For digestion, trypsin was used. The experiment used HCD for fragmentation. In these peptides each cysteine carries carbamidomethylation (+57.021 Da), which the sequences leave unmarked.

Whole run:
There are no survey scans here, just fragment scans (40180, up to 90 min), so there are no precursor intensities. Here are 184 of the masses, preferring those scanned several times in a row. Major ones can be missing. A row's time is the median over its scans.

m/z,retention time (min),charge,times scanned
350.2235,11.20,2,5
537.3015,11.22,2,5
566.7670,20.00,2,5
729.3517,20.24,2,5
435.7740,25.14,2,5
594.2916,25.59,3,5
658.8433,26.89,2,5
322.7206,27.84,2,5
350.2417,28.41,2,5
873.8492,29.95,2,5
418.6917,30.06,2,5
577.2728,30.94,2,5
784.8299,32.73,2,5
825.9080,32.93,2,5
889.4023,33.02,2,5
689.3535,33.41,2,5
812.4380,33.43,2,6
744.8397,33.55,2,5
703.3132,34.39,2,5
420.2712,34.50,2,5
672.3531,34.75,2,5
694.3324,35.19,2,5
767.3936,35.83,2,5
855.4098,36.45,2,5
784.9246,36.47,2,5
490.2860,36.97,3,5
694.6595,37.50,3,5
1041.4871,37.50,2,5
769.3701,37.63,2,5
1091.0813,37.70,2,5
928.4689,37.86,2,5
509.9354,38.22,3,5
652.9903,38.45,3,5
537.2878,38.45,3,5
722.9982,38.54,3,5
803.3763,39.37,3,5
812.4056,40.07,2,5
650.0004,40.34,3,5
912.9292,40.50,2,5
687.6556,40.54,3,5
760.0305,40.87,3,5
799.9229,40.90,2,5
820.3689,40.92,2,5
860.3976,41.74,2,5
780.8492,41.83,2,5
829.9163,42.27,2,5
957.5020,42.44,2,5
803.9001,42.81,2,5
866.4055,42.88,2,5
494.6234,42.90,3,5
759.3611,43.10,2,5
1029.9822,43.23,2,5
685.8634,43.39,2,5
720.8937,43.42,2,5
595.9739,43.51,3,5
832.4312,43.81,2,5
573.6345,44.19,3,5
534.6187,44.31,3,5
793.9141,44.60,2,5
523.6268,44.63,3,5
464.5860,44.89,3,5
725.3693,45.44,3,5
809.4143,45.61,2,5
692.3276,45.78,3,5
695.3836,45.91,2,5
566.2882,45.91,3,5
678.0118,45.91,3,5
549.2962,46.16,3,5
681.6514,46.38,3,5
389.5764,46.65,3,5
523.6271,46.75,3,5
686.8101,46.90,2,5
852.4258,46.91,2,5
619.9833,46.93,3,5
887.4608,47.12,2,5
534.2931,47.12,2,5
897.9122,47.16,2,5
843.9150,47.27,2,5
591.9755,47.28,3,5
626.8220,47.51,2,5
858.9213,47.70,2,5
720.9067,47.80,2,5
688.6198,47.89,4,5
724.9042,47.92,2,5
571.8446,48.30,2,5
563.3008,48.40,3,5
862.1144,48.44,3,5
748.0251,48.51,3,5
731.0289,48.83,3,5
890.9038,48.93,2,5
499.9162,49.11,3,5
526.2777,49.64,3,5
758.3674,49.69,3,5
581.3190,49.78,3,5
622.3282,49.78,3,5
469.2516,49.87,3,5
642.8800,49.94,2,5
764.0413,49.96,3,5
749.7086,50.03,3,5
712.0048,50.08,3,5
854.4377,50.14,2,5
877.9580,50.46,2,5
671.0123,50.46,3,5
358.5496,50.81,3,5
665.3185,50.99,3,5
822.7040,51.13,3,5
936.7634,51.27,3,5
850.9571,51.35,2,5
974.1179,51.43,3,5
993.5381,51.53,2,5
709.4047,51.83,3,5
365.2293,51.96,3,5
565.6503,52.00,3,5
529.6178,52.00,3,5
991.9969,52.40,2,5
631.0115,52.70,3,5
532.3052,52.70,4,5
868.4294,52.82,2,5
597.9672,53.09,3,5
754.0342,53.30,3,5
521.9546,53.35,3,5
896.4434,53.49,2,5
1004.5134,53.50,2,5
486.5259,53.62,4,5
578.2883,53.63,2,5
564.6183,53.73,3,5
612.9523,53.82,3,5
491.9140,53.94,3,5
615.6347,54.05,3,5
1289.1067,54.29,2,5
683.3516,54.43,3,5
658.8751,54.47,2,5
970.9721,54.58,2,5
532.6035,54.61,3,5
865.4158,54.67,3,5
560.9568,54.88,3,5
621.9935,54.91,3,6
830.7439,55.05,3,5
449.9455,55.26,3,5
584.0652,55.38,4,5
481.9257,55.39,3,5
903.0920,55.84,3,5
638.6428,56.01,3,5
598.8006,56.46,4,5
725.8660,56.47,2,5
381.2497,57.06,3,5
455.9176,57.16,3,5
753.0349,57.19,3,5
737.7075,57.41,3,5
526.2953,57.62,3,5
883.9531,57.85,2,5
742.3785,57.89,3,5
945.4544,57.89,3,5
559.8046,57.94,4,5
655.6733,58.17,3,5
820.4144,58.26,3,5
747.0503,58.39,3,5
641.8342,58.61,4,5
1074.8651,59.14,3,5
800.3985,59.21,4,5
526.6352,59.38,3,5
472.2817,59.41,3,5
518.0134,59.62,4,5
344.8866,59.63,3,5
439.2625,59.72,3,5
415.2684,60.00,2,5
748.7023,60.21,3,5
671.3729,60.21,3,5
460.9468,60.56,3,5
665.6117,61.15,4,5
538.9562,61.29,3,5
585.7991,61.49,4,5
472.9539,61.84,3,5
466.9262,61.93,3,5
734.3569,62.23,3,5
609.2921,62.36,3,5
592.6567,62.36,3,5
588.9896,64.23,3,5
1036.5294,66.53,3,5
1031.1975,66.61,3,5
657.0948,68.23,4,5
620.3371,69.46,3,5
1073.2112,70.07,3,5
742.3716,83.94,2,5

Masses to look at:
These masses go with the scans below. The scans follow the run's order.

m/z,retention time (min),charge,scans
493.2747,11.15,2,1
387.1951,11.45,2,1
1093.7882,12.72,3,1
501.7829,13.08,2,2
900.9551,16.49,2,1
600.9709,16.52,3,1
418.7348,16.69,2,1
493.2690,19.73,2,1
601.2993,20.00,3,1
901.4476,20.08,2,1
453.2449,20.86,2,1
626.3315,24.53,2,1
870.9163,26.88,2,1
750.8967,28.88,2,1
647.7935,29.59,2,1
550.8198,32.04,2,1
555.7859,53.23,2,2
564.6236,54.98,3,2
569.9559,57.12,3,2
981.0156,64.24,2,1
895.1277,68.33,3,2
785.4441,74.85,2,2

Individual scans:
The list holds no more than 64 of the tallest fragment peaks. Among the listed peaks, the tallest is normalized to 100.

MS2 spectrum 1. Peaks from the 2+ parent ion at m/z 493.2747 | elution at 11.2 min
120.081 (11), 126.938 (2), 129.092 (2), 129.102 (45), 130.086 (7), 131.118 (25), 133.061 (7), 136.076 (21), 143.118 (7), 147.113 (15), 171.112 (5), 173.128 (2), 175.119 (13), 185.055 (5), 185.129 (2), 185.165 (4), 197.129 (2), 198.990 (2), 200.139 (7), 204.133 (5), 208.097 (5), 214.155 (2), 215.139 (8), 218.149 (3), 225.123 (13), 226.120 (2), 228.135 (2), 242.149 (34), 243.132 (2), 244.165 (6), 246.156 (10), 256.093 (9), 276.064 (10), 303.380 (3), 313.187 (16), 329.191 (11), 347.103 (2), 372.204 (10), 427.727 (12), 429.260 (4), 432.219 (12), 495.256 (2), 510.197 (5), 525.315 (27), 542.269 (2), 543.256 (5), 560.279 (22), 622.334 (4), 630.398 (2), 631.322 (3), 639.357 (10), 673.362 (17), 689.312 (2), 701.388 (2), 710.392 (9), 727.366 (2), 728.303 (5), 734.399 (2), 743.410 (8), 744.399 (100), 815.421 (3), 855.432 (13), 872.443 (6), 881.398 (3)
Matched peaks: 175.119 y1; 246.156 y2; 432.219 y4; 560.279 y5; 673.362 y6; 744.399 y7; 242.149 b2; 313.187 b3; 208.097 y4-NH3 2+; 542.269 y5-H2O; 543.256 y5-NH3; 727.366 y7-NH3; 855.432 y8-NH3; 427.727 y8-H2O 2+; 225.123 b2-NH3; 214.155 a2; 185.129 internal AI
Top candidate: LQAIQGEAR [99%]

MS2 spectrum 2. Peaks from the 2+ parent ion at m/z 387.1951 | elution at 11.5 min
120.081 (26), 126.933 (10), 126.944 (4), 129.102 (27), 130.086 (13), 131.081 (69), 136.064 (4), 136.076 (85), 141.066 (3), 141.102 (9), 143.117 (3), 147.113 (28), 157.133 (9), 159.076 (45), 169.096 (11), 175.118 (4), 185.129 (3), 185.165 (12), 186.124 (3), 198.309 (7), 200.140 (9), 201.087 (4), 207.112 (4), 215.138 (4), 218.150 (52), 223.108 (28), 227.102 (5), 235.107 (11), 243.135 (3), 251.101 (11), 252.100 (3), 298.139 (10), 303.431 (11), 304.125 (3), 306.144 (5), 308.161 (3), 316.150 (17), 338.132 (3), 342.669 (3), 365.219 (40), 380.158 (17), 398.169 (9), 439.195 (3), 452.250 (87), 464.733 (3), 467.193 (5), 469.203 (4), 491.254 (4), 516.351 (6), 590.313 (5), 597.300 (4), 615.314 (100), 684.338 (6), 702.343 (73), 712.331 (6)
Matched peaks: 147.113 y1; 218.150 y2; 365.219 y3; 452.250 y4; 615.314 y5; 308.161 y5 2+; 702.343 y6; 159.076 b2; 129.102 y1-H2O; 130.086 y1-NH3; 200.140 y2-H2O; 597.300 y5-H2O; 684.338 y6-H2O; 342.669 y6-H2O 2+; 141.066 b2-H2O; 304.125 b3-H2O; 131.081 a2; 207.112 internal SF-CO; 223.108 internal SY-CO; 235.107 internal SF; 251.101 internal SY; 306.144 internal SFA; 338.132 internal SYS; 380.158 internal YSF-H2O; 398.169 internal YSF; 120.081 immonium F; 136.076 immonium Y
Top candidate: ASYSFAK [99%]

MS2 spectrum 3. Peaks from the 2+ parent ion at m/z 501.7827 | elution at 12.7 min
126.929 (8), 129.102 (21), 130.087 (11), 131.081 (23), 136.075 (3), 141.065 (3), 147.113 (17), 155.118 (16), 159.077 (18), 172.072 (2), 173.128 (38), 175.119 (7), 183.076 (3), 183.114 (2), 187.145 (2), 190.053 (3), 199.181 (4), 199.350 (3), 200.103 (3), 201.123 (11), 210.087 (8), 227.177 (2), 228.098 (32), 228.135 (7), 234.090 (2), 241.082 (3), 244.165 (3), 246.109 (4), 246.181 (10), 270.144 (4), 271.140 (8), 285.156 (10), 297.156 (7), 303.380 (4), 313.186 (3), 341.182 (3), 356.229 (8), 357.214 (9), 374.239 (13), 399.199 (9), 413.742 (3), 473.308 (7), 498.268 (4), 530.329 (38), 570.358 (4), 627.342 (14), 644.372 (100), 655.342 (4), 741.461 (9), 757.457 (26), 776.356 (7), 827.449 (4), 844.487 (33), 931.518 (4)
Matched peaks: 147.113 y1; 246.181 y2; 374.239 y3; 473.308 y4; 530.329 y5; 644.372 y6; 757.457 y7; 844.487 y8; 931.518 y9; 159.077 b2; 246.109 b3; 129.102 y1-H2O; 130.087 y1-NH3; 356.229 y3-H2O; 357.214 y3-NH3; 627.342 y6-NH3; 413.742 y8-H2O 2+; 141.065 b2-H2O; 228.098 b3-H2O; 341.182 b4-H2O; 131.081 a2; 172.072 internal NG; 173.128 internal SI-CO; 183.114 internal SI-H2O; 201.123 internal SI; 228.135 internal IN; 271.140 internal NGV; 285.156 internal ING; 399.199 internal NGVQ
Top candidate: ASSINGVQVK [99%]

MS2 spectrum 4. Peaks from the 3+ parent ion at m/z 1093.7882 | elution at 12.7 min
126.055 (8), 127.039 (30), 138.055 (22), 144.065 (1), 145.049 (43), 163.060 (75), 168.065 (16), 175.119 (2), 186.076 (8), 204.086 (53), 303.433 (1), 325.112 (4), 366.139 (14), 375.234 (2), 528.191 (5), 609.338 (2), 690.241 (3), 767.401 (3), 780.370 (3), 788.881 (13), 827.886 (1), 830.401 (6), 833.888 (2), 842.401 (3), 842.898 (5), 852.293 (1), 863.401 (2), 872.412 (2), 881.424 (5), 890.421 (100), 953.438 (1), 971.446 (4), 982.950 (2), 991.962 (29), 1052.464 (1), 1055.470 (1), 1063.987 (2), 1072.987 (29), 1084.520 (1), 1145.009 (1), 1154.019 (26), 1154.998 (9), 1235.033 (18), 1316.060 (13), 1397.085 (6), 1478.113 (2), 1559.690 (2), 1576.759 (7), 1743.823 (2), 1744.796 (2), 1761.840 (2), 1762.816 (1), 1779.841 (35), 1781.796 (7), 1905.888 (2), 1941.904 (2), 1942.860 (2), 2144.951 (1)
Matched peaks: 175.119 y1; 375.234 y3; 609.338 y5; 767.401 y7; 1055.470 b10; 138.055 HexNAc fragment oxonium; 144.065 HexNAc fragment oxonium; 168.065 HexNAc-2H2O oxonium; 186.076 HexNAc-H2O oxonium; 204.086 HexNAc oxonium; 366.139 HexHexNAc oxonium; 528.191 Hex2HexNAc oxonium; 788.881 Y0 2+; 890.421 Y1 2+; 991.962 Y2 2+; 1072.987 Y3 2+; 1154.019 Y4 2+; 1235.033 Y5 2+; 1576.759 Y0; 1779.841 Y1; 2144.951 Y3
Top candidate: SSTYEKN[Glycan:HexNAc2Hex8]GTSFSIR [90%]

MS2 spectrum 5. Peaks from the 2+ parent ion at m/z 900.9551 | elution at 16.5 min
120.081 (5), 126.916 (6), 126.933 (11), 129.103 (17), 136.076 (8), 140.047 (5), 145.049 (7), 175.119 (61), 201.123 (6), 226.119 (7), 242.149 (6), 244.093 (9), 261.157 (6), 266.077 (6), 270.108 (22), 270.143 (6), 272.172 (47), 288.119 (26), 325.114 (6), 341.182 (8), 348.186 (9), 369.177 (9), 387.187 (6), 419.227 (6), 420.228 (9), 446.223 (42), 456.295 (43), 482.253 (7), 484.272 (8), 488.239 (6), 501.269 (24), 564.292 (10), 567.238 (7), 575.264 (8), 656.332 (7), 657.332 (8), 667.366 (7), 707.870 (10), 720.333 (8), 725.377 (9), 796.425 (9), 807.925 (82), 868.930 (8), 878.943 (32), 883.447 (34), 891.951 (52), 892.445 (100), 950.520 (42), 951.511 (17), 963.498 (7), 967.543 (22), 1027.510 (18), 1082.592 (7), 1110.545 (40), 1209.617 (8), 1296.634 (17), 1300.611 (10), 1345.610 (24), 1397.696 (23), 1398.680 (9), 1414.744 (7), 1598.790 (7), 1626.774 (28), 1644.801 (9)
Matched peaks: 175.119 y1; 456.295 y4; 967.543 y9; 484.272 y9 2+; 564.292 y10 2+; 657.332 y12 2+; 1414.744 y13; 707.870 y13 2+; 807.925 y15 2+; 288.119 b3; 387.187 b4; 488.239 b5; 575.264 b6; 1345.610 b13; 1626.774 b16; 950.520 y9-NH3; 1110.545 y10-NH3; 1209.617 y11-NH3; 1296.634 y12-NH3; 1397.696 y13-NH3; 270.108 b3-H2O; 369.177 b4-H2O; 656.332 b7-H2O; 1598.790 a16; 891.951 prec-H2O 2+; 892.445 prec-NH3 2+; 201.123 internal TV
Top candidate: GETVTSVCPSNGRPIAR [99%]

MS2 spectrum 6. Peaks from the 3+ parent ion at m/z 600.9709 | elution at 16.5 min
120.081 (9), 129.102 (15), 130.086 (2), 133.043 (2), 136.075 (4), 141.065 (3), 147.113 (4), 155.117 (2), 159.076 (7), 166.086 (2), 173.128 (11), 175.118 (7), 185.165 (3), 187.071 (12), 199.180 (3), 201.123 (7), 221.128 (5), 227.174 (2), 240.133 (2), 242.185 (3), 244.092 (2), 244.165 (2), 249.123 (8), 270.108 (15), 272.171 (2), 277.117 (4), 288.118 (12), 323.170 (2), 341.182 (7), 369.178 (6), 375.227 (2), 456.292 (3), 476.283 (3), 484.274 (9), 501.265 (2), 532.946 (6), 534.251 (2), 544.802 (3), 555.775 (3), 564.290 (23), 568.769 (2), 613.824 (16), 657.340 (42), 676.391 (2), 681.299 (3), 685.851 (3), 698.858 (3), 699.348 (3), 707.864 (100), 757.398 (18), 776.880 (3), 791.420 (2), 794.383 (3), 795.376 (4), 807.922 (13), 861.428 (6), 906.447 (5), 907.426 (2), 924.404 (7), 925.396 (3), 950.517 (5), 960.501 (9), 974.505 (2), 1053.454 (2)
Same neutral mass as scan 5, at another charge and at about the same time. Shared peaks include that scan's b3, y1, y4, y9 2+, y10 2+, y12 2+, y13 2+ and y15 2+.
Matched peaks: 175.118 y1; 456.292 y4; 484.274 y9 2+; 564.290 y10 2+; 613.824 y11 2+; 657.340 y12 2+; 707.864 y13 2+; 757.398 y14 2+; 807.922 y15 2+; 187.071 b2; 288.118 b3; 950.517 y9-NH3; 555.775 y10-NH3 2+; 698.858 y13-H2O 2+; 699.348 y13-NH3 2+; 270.108 b3-H2O; 369.178 b4-H2O; 159.076 a2; 173.128 internal TV-CO; 201.123 internal TV; 133.043 immonium C(cam)
Top candidate: GETVTSVCPSNGRPIAR [99%]

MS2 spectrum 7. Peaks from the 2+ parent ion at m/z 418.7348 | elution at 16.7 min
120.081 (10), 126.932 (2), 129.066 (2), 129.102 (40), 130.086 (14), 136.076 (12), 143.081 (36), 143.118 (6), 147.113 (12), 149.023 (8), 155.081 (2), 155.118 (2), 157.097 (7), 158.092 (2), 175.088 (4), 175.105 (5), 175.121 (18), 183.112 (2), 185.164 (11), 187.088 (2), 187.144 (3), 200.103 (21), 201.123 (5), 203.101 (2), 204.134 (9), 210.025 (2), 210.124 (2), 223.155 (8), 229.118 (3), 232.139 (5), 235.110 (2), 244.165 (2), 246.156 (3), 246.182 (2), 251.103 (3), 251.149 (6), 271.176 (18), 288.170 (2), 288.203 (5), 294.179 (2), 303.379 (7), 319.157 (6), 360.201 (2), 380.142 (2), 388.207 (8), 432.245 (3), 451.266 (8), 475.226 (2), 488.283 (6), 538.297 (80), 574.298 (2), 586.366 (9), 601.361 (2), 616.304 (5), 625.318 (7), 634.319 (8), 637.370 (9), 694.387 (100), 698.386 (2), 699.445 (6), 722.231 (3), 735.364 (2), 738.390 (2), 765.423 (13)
Matched peaks: 175.121 y1; 288.203 y2; 451.266 y3; 538.297 y4; 637.370 y5; 694.387 y6; 765.423 y7; 143.081 b2; 200.103 b3; 158.092 y1-NH3; 271.176 y2-NH3; 129.066 internal AG; 129.102 internal GV-CO; 157.097 internal GV; 251.103 internal SY; 136.076 immonium Y
Top candidate: AAGVSYLR [99%]

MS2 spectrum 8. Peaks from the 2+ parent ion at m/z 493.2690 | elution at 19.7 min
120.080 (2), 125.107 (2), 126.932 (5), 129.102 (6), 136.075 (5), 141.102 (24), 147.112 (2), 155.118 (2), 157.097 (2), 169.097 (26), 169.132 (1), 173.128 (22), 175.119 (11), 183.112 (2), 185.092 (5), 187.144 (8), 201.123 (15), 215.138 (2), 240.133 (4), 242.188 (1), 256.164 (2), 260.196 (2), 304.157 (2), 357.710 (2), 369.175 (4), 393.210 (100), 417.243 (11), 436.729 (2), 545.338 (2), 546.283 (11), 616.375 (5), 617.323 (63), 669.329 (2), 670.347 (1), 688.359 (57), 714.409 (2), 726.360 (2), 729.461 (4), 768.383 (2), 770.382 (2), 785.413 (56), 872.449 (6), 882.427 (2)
Matched peaks: 175.119 y1; 304.157 y2; 417.243 y3; 546.283 y4; 617.323 y5; 688.359 y6; 785.413 y7; 393.210 y7 2+; 872.449 y8; 436.729 y8 2+; 201.123 b2; 670.347 y6-H2O; 768.383 y7-NH3; 183.112 b2-H2O; 173.128 a2; 141.102 internal PA-CO; 157.097 internal SP-CO; 169.097 internal PA; 185.092 internal SP; 240.133 internal PAA; 369.175 internal PAAE
Top candidate: LSPAAEIER [99%]
Probable co-eluting peptide: AAILALKER (2+, m/z 492.81): 256.164 b3; 545.338 y4; 616.375 y5; 729.461 y6

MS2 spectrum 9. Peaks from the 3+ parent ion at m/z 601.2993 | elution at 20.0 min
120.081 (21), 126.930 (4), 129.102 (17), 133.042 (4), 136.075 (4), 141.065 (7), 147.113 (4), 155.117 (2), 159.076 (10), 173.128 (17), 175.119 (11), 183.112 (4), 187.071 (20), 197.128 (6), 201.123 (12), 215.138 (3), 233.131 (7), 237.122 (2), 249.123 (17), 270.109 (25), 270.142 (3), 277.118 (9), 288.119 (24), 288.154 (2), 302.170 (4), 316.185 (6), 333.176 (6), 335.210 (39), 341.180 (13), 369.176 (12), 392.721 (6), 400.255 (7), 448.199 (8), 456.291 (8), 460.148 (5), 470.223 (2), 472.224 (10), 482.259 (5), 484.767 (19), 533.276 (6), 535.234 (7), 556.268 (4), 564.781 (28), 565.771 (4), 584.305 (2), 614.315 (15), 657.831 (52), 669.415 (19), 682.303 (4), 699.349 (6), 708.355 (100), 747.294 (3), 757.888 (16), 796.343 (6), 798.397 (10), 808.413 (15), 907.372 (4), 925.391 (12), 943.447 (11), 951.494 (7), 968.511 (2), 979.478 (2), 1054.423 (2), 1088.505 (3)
Relative to scan 5, this peptide measures about 0.98 Da heavier. Shared peaks include that scan's b3, y1 and y4. Shifted by that mass, divided by the ion's charge: scan 5's y9 2+ to 484.767, y10 2+ to 564.781, y12 2+ to 657.831, y13 2+ to 708.355, y15 2+ to 808.413.
Matched peaks: 175.119 y1; 456.291 y4; 669.415 y6; 335.210 y6 2+; 392.721 y7 2+; 484.767 y9 2+; 564.781 y10 2+; 614.315 y11 2+; 657.831 y12 2+; 708.355 y13 2+; 757.888 y14 2+; 808.413 y15 2+; 187.071 b2; 288.119 b3; 951.494 y9-NH3; 556.268 y10-NH3 2+; 699.349 y13-H2O 2+; 270.109 b3-H2O; 369.176 b4-H2O; 470.223 b5-H2O; 159.076 a2; 173.128 internal TV-CO; 183.112 internal TV-H2O; 201.123 internal TV; 270.142 internal VTS-H2O; 288.154 internal VTS; 302.170 internal TVT; 460.148 internal CPSN[Deamidated]; 133.042 immonium C(cam)
Top candidate: GETVTSVCPSN[Deamidated]GRPIAR [99%]

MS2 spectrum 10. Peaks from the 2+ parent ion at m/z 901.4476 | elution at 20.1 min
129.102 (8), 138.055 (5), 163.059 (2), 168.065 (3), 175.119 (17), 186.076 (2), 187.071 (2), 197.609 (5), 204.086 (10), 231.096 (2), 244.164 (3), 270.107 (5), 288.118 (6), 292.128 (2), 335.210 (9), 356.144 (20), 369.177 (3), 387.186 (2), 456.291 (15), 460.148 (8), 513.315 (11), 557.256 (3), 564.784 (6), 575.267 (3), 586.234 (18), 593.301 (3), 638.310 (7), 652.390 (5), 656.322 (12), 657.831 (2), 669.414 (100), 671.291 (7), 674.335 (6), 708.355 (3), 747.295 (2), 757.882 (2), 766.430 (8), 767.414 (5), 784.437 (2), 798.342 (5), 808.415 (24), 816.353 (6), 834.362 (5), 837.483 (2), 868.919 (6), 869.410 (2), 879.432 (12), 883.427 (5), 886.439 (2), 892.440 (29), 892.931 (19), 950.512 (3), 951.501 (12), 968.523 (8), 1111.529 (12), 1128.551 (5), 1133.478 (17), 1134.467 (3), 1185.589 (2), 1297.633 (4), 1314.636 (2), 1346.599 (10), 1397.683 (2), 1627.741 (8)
Same neutral mass as scan 9, in a different charge state and at about the same time. Recurring here: that scan's y1, y4, y6, y10 2+, y12 2+, y13 2+, y14 2+ and y15 2+.
Matched peaks: 175.119 y1; 456.291 y4; 669.414 y6; 784.437 y7; 968.523 y9; 1128.551 y10; 564.784 y10 2+; 1314.636 y12; 657.831 y12 2+; 708.355 y13 2+; 757.882 y14 2+; 808.415 y15 2+; 187.071 b2; 288.118 b3; 387.186 b4; 575.267 b6; 674.335 b7; 834.362 b8; 1133.478 b11; 1346.599 b13; 652.390 y6-NH3; 767.414 y7-NH3; 950.512 y9-H2O; 951.501 y9-NH3; 1111.529 y10-NH3; 1297.633 y12-NH3; 1397.683 y13-H2O; 270.107 b3-H2O; 369.177 b4-H2O; 557.256 b6-H2O; 656.322 b7-H2O; 816.353 b8-H2O; 892.440 prec-H2O 2+; 892.931 prec-NH3 2+; 231.096 internal ET; 460.148 internal CPSN[Deamidated]
Top candidate: GETVTSVCPSN[Deamidated]GRPIAR [99%]

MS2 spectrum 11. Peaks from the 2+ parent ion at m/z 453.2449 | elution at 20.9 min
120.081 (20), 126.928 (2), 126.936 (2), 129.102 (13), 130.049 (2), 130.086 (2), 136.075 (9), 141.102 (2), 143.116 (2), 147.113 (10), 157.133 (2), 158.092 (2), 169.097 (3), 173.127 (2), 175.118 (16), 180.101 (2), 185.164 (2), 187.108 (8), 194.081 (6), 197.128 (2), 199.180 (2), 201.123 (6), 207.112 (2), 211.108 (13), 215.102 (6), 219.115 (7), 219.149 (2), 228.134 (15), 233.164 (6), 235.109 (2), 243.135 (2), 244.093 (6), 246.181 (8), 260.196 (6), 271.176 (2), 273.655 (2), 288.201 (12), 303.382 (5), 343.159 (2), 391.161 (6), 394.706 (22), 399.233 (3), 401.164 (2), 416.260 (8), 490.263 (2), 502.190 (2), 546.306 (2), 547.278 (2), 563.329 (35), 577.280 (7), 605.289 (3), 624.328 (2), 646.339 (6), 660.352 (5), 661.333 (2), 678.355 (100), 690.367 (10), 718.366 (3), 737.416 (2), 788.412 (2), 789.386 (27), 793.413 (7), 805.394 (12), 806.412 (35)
Matched peaks: 175.118 y1; 288.201 y2; 416.260 y3; 563.329 y4; 678.355 y5; 806.412 y6; 228.134 b2; 343.159 b3; 158.092 y1-NH3; 271.176 y2-NH3; 399.233 y3-NH3; 546.306 y4-NH3; 273.655 y4-NH3 2+; 661.333 y5-NH3; 789.386 y6-NH3; 394.706 y6-H2O 2+; 211.108 b2-NH3; 244.093 internal QD; 391.161 internal QDF; 120.081 immonium F
Top candidate: VQDFQIR [99%]

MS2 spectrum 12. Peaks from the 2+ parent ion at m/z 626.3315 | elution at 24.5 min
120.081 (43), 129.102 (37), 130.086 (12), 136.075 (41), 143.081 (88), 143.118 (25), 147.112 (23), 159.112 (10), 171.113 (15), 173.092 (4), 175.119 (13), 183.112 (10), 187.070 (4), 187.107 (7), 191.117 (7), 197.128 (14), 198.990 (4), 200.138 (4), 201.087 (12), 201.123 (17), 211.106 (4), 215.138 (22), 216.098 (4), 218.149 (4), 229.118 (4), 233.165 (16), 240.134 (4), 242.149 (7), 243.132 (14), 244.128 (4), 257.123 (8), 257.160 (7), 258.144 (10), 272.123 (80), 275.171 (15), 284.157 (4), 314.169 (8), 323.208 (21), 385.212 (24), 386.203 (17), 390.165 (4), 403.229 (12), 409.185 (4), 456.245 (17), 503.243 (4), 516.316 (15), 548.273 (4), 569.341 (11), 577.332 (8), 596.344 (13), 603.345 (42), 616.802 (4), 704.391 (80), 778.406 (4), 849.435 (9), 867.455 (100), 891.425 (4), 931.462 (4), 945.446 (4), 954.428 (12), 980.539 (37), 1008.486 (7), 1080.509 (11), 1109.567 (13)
Matched peaks: 147.112 y1; 275.171 y2; 403.229 y3; 516.316 y4; 603.345 y5; 704.391 y6; 867.455 y7; 980.539 y8; 143.081 b2; 272.123 b3; 385.212 b4; 548.273 b5; 849.435 b8; 129.102 y1-H2O; 130.086 y1-NH3; 257.160 y2-H2O; 258.144 y2-NH3; 386.203 y3-NH3; 244.128 a3; 173.092 internal AE-CO; 183.112 internal SL-H2O; 201.087 internal AE; 201.123 internal SL; 215.138 internal EL-CO; 242.149 internal LQ; 243.132 internal EL; 257.123 internal QQ; 314.169 internal AEL; 136.075 immonium Y
Top candidate: AAELYTSLQQK [99%]

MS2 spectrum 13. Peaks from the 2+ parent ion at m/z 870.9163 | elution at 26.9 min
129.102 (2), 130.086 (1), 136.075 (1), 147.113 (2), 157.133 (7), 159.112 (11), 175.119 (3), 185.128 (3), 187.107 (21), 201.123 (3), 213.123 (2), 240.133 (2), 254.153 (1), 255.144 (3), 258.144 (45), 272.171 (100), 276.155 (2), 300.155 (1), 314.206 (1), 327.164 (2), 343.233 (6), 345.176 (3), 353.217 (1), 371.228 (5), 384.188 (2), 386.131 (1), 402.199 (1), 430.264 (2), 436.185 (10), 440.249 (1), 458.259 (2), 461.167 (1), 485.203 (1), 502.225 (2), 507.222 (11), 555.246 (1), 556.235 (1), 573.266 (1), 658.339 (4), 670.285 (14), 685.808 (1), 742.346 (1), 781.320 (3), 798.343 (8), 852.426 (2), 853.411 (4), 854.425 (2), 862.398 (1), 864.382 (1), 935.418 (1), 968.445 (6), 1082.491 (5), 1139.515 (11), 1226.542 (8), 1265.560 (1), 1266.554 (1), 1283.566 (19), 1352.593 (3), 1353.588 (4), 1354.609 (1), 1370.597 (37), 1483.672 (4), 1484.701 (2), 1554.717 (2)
Matched peaks: 147.113 y1; 276.155 y2; 436.185 y3; 507.222 y4; 670.285 y5; 798.343 y6; 968.445 y8; 1082.491 y9; 1139.515 y10; 1226.542 y11; 1283.566 y12; 1370.597 y13; 685.808 y13 2+; 1483.672 y14; 742.346 y14 2+; 1554.717 y15; 187.107 b2; 258.144 b3; 371.228 b4; 458.259 b5; 129.102 y1-H2O; 130.086 y1-NH3; 781.320 y6-NH3; 1265.560 y12-H2O; 1352.593 y13-H2O; 240.133 b3-H2O; 353.217 b4-H2O; 440.249 b5-H2O; 159.112 a2; 343.233 a4; 430.264 a5; 862.398 prec-NH3 2+; 157.133 internal AI-CO; 185.128 internal AI; 201.123 internal IS; 345.176 internal ISGS; 136.075 immonium Y; 1266.554 y12-H2O M+1; 1353.588 y13-H2O M+1
Top candidate: SVAISGSGNVAQYACEK [99%]

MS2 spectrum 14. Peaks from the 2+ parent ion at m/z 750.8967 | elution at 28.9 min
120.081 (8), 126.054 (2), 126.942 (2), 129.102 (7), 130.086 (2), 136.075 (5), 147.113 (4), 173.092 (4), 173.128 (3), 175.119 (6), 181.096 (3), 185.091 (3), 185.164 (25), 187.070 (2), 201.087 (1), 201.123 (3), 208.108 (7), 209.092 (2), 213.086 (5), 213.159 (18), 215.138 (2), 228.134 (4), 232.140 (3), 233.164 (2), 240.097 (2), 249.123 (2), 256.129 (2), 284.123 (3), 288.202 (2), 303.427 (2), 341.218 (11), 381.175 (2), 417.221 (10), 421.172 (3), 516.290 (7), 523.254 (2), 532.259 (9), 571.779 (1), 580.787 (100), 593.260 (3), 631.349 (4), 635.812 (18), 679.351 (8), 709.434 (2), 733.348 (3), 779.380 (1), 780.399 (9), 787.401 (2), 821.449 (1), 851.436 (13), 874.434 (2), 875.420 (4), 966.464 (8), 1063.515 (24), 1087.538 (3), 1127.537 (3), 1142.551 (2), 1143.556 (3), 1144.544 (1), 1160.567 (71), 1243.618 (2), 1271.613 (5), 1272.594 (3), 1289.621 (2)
Matched peaks: 175.119 y1; 232.140 y2; 417.221 y4; 516.290 y5; 679.351 y6; 780.399 y7; 851.436 y8; 966.464 y9; 1063.515 y10; 532.259 y10 2+; 1160.567 y11; 580.787 y11 2+; 213.159 b2; 341.218 b3; 523.254 y10-H2O 2+; 1142.551 y11-H2O; 571.779 y11-H2O 2+; 635.812 y12-H2O 2+; 185.164 a2; 173.092 internal AT; 185.091 internal PD-CO; 187.070 internal DA; 213.086 internal PD; 228.134 internal VQ; 284.123 internal PDA; 381.175 internal PPDA; 136.075 immonium Y
Top candidate: LVQPPDATYVGQGR [99%]

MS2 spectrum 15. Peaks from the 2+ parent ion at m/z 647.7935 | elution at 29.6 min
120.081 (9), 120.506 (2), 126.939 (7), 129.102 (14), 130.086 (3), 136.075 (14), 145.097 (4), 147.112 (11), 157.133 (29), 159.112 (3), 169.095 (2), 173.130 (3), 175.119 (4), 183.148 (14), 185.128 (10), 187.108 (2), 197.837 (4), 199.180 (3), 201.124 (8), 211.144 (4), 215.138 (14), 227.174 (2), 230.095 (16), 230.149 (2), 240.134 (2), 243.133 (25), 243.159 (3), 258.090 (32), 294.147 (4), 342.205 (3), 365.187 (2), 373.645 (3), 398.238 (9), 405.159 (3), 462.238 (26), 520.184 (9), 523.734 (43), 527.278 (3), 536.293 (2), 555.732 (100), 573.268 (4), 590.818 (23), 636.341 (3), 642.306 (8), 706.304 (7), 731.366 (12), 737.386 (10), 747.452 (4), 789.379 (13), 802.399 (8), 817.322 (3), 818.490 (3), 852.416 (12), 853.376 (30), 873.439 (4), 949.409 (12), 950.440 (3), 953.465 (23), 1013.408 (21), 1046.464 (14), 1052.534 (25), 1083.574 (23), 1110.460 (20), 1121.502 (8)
Matched peaks: 147.112 y1; 294.147 y2; 365.187 y3; 462.238 y4; 706.304 y6; 853.376 y7; 1013.408 y8; 1110.460 y9; 555.732 y9 2+; 185.128 b2; 129.102 y1-H2O; 130.086 y1-NH3; 230.149 y2-CH4SO; 398.238 y4-CH4SO; 573.268 y5-H2O; 642.306 y6-CH4SO; 789.379 y7-CH4SO; 949.409 y8-CH4SO; 1046.464 y9-CH4SO; 523.734 y9-CH4SO 2+; 157.133 a2; 405.159 internal PCF; 520.184 internal PCFD; 120.081 immonium F
Top candidate: ALPCFDEPAM[Oxidation]K [99%]

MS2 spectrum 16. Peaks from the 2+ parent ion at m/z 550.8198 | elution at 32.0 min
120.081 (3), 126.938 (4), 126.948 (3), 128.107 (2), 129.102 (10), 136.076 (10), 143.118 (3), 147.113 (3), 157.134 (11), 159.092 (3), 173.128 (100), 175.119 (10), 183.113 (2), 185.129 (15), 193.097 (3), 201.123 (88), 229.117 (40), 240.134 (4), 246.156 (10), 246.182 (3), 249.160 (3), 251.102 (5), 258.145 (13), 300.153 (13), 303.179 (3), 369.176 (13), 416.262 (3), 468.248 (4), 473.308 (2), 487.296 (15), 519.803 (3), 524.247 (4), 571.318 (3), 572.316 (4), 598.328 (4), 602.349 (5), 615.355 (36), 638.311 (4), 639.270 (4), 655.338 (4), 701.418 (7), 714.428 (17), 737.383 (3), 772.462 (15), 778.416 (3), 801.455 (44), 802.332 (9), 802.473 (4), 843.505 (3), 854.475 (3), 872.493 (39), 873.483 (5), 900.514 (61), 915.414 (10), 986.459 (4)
Matched peaks: 147.113 y1; 246.182 y2; 473.308 y4; 602.349 y5; 701.418 y6; 772.462 y7; 900.514 y9; 201.123 b2; 258.145 b3; 129.102 y1-H2O; 183.113 b2-H2O; 240.134 b3-H2O; 173.128 a2
Top candidate: TVGAAVENLVK [99%]
Probable co-eluting peptide: DLASVQALQR (2+, m/z 550.80): 175.119 y1; 229.117 b2; 300.153 b3; 303.179 y2; 416.262 y3; 487.296 y4; 615.355 y5; 714.428 y6; 801.455 y7; 872.493 y8

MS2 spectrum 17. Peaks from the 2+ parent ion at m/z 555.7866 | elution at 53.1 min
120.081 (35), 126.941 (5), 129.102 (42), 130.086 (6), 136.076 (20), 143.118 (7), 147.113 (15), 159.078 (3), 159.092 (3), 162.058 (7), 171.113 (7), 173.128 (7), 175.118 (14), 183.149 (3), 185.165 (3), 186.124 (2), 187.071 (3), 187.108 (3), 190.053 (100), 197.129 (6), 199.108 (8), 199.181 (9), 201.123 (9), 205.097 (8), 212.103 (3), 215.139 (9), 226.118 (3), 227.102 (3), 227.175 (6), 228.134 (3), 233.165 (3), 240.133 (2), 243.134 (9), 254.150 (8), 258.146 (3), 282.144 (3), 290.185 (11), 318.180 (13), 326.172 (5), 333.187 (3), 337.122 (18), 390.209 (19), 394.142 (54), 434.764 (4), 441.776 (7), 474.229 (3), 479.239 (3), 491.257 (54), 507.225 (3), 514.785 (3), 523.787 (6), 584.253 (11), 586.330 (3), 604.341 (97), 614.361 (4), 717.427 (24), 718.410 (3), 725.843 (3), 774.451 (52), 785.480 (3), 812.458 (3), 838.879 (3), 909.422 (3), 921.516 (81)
Matched peaks: 175.118 y1; 333.187 y3; 390.209 y4; 491.257 y5; 604.341 y6; 717.427 y7; 774.451 y8; 921.516 y9; 190.053 b1; 337.122 b2; 394.142 b3; 507.225 b4; 474.229 y5-NH3; 586.330 y6-H2O; 162.058 a1; 523.787 prec-CH4SO 2+; 143.118 internal GI-CO; 159.078 internal TG; 171.113 internal GI; 197.129 internal IT-H2O; 199.181 internal II-CO; 205.097 internal FG; 215.139 internal IT; 227.175 internal II; 318.180 internal FGI; 120.081 immonium F
Top candidate: [Acetyl]-M[Oxidation]FGIITGGTR [99%]

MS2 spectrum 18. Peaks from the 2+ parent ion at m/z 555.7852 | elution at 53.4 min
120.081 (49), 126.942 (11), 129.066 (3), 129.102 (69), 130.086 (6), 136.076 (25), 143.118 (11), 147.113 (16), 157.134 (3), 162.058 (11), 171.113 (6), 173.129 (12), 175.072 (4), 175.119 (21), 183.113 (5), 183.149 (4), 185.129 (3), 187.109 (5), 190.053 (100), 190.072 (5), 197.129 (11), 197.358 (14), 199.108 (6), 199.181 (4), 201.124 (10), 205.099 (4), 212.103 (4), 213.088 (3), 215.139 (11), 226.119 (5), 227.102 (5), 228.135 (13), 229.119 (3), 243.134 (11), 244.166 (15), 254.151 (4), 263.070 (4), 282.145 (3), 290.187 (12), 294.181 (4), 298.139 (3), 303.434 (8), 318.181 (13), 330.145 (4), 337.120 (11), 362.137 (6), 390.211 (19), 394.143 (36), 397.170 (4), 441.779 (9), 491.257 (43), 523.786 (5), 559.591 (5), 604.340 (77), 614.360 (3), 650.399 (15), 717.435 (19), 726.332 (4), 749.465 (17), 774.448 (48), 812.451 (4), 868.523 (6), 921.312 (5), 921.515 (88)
The same precursor as scan 17 and at about the same time. Recurring here: that scan's b2, b3, y1, y4, y5, y6, y8 and y9.
Matched peaks: 175.119 y1; 390.211 y4; 491.257 y5; 604.340 y6; 774.448 y8; 921.515 y9; 190.053 b1; 337.120 b2; 394.143 b3; 330.145 b3-CH4SO; 162.058 a1; 523.786 prec-CH4SO 2+; 143.118 internal GI-CO; 171.113 internal GI; 197.129 internal IT-H2O; 205.099 internal FG; 215.139 internal IT; 318.181 internal FGI; 120.081 immonium F
Top candidate: [Acetyl]-M[Oxidation]FGIITGGTR [99%]

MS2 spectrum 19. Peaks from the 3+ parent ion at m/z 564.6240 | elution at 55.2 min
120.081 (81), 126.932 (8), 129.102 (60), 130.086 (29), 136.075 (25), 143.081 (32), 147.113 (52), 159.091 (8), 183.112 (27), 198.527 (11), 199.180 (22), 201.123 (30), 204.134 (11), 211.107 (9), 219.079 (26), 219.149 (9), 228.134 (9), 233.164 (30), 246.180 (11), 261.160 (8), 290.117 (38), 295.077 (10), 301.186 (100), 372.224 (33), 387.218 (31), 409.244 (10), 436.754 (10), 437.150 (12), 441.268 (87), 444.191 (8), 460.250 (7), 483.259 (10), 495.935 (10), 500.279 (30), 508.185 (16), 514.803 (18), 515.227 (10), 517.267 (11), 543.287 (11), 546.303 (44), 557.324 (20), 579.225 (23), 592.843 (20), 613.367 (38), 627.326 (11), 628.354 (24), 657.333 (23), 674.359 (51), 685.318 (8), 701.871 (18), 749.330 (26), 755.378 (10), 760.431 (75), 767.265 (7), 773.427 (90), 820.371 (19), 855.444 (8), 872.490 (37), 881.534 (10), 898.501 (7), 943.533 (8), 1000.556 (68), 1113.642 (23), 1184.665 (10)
Matched peaks: 147.113 y1; 246.180 y2; 409.244 y3; 546.303 y4; 674.359 y5; 773.427 y6; 387.218 y6 2+; 872.490 y7; 436.754 y7 2+; 943.533 y8; 1000.556 y9; 1113.642 y10; 557.324 y10 2+; 1184.665 y11; 592.843 y11 2+; 628.354 y12 2+; 701.871 y13 2+; 517.267 y14 3+; 143.081 b2; 290.117 b3; 437.150 b4; 508.185 b5; 579.225 b6; 749.330 b8; 820.371 b9; 129.102 y1-H2O; 130.086 y1-NH3; 657.333 y5-NH3; 444.191 b5-CH4SO; 515.227 b6-CH4SO; 543.287 prec-CH4SO 3+; 219.079 internal AM[Oxidation]; 228.134 internal VQ; 295.077 internal M[Oxidation]M[Oxidation]; 136.075 immonium Y
Top candidate: AAM[Oxidation]M[Oxidation]AALGAVVQHYVK [99%]

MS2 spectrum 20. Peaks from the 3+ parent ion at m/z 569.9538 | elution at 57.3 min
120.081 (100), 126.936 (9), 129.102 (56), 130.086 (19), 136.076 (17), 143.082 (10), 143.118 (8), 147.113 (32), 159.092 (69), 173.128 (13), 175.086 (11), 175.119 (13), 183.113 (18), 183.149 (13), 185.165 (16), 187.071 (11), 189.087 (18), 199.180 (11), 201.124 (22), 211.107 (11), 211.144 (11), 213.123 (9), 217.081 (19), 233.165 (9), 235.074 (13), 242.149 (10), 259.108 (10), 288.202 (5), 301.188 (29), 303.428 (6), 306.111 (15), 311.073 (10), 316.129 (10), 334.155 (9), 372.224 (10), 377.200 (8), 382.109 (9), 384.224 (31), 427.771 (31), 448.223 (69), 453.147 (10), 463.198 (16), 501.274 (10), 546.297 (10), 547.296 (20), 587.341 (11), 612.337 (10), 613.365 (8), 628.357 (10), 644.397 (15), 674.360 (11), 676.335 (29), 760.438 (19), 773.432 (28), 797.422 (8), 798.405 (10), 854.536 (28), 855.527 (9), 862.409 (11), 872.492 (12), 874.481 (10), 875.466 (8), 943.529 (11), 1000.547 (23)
Compared with scan 19, the neutral mass is about 15.99 Da heavier. The peaks in common include that scan's y1, y4, y5, y6, y7, y8, y9 and y12 2+. Shifted by that mass: that scan's b4 to 453.147.
Matched peaks: 147.113 y1; 546.297 y4; 674.360 y5; 773.432 y6; 872.492 y7; 943.529 y8; 1000.547 y9; 628.357 y12 2+; 143.082 b2; 453.147 b4; 129.102 y1-H2O; 130.086 y1-NH3; 136.076 immonium Y
Top candidate: AAM[Oxidation]M[Dioxidation]AALGAVVQHYVK [90%]

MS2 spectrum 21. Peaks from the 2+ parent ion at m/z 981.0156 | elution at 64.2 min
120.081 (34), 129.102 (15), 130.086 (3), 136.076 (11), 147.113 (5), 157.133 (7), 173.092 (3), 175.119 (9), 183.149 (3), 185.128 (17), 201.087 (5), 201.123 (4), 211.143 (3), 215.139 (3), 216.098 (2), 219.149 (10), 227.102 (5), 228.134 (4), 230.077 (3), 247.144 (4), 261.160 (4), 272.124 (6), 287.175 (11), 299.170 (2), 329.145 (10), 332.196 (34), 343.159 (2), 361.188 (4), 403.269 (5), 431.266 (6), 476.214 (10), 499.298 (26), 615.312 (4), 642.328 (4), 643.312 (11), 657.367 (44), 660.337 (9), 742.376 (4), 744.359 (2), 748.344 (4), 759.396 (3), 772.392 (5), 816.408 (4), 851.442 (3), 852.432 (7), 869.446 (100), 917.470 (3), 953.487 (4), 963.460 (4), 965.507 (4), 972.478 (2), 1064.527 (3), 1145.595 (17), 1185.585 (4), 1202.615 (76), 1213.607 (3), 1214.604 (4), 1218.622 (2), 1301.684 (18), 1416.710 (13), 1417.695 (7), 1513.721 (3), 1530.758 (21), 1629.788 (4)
Matched peaks: 175.119 y1; 499.298 y4; 657.367 y6; 772.392 y7; 869.446 y8; 1145.595 y10; 1202.615 y11; 1301.684 y12; 1416.710 y13; 1530.758 y14; 185.128 b2; 332.196 b3; 431.266 b4; 660.337 b6; 759.396 b7; 851.442 y8-H2O; 965.507 y9-NH3; 1185.585 y11-NH3; 1513.721 y14-NH3; 642.328 b6-H2O; 643.312 b6-NH3; 742.376 b7-NH3; 157.133 a2; 403.269 a4; 183.149 internal LP-CO; 211.143 internal LP; 219.149 internal FV-CO; 228.134 internal LN; 230.077 internal ND; 247.144 internal FV; 261.160 internal LF; 272.124 internal DVG; 329.145 internal VND; 361.188 internal FVN; 476.214 internal FVND; 120.081 immonium F; 136.076 immonium Y
Top candidate: ALFVNDVGYLPDGTPLNR [90%]

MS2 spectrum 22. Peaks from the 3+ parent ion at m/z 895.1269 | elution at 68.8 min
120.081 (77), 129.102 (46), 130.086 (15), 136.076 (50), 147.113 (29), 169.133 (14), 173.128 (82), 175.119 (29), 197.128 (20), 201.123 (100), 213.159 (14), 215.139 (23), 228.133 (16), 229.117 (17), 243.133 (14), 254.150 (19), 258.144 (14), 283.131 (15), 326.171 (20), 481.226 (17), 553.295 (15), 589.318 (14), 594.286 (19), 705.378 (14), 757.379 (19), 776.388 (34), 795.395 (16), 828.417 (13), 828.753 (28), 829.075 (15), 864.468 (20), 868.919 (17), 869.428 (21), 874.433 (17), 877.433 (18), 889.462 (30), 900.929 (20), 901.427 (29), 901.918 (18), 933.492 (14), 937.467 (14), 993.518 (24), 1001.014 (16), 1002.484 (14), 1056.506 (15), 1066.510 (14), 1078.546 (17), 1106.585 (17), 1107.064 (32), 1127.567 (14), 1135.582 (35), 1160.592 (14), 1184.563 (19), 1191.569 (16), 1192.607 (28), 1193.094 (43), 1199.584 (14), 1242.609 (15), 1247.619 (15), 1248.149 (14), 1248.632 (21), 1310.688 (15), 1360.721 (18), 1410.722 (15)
Matched peaks: nothing assigned
Top candidate: no confident match

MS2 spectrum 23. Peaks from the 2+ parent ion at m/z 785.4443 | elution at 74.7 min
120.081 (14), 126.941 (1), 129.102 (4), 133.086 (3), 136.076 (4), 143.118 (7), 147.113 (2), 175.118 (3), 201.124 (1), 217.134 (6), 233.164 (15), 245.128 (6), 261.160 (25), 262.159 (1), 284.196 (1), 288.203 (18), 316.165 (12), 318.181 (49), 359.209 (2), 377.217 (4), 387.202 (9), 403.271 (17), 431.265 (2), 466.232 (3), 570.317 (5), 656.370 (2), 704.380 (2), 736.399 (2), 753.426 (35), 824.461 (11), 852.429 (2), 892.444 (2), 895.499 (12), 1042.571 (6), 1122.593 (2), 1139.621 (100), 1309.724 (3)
Matched peaks: 175.118 y1; 288.203 y2; 656.370 y6; 753.426 y7; 377.217 y7 2+; 824.461 y8; 895.499 y9; 1042.571 y10; 1139.621 y11; 570.317 y11 2+; 1309.724 y13; 261.160 b2; 318.181 b3; 431.265 b4; 736.399 y7-NH3; 1122.593 y11-NH3; 233.164 a2; 403.271 a4; 217.134 internal PF-CO; 245.128 internal PF; 284.196 internal LGI; 316.165 internal PFA; 387.202 internal PFAA; 466.232 internal PPVGD; 120.081 immonium F
Top candidate: FLGIPFAAPPVGDLR [99%]

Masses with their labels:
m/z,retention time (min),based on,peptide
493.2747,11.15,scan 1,LQAIQGEAR
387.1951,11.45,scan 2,ASYSFAK
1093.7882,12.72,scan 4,SSTYEKN[Glycan:HexNAc2Hex8]GTSFSIR
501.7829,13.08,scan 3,ASSINGVQVK
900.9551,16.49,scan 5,GETVTSVCPSNGRPIAR
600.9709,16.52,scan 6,GETVTSVCPSNGRPIAR
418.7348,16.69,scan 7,AAGVSYLR
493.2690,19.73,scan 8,LSPAAEIER
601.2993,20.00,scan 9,GETVTSVCPSN[Deamidated]GRPIAR
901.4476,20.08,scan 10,GETVTSVCPSN[Deamidated]GRPIAR
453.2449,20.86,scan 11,VQDFQIR
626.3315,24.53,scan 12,AAELYTSLQQK
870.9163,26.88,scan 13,SVAISGSGNVAQYACEK
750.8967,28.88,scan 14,LVQPPDATYVGQGR
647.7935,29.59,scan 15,ALPCFDEPAM[Oxidation]K
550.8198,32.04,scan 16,TVGAAVENLVK
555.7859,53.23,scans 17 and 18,[Acetyl]-M[Oxidation]FGIITGGTR
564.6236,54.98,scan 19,AAM[Oxidation]M[Oxidation]AALGAVVQHYVK
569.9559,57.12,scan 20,AAM[Oxidation]M[Dioxidation]AALGAVVQHYVK
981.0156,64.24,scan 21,ALFVNDVGYLPDGTPLNR
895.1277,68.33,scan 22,unassigned
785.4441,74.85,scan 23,FLGIPFAAPPVGDLR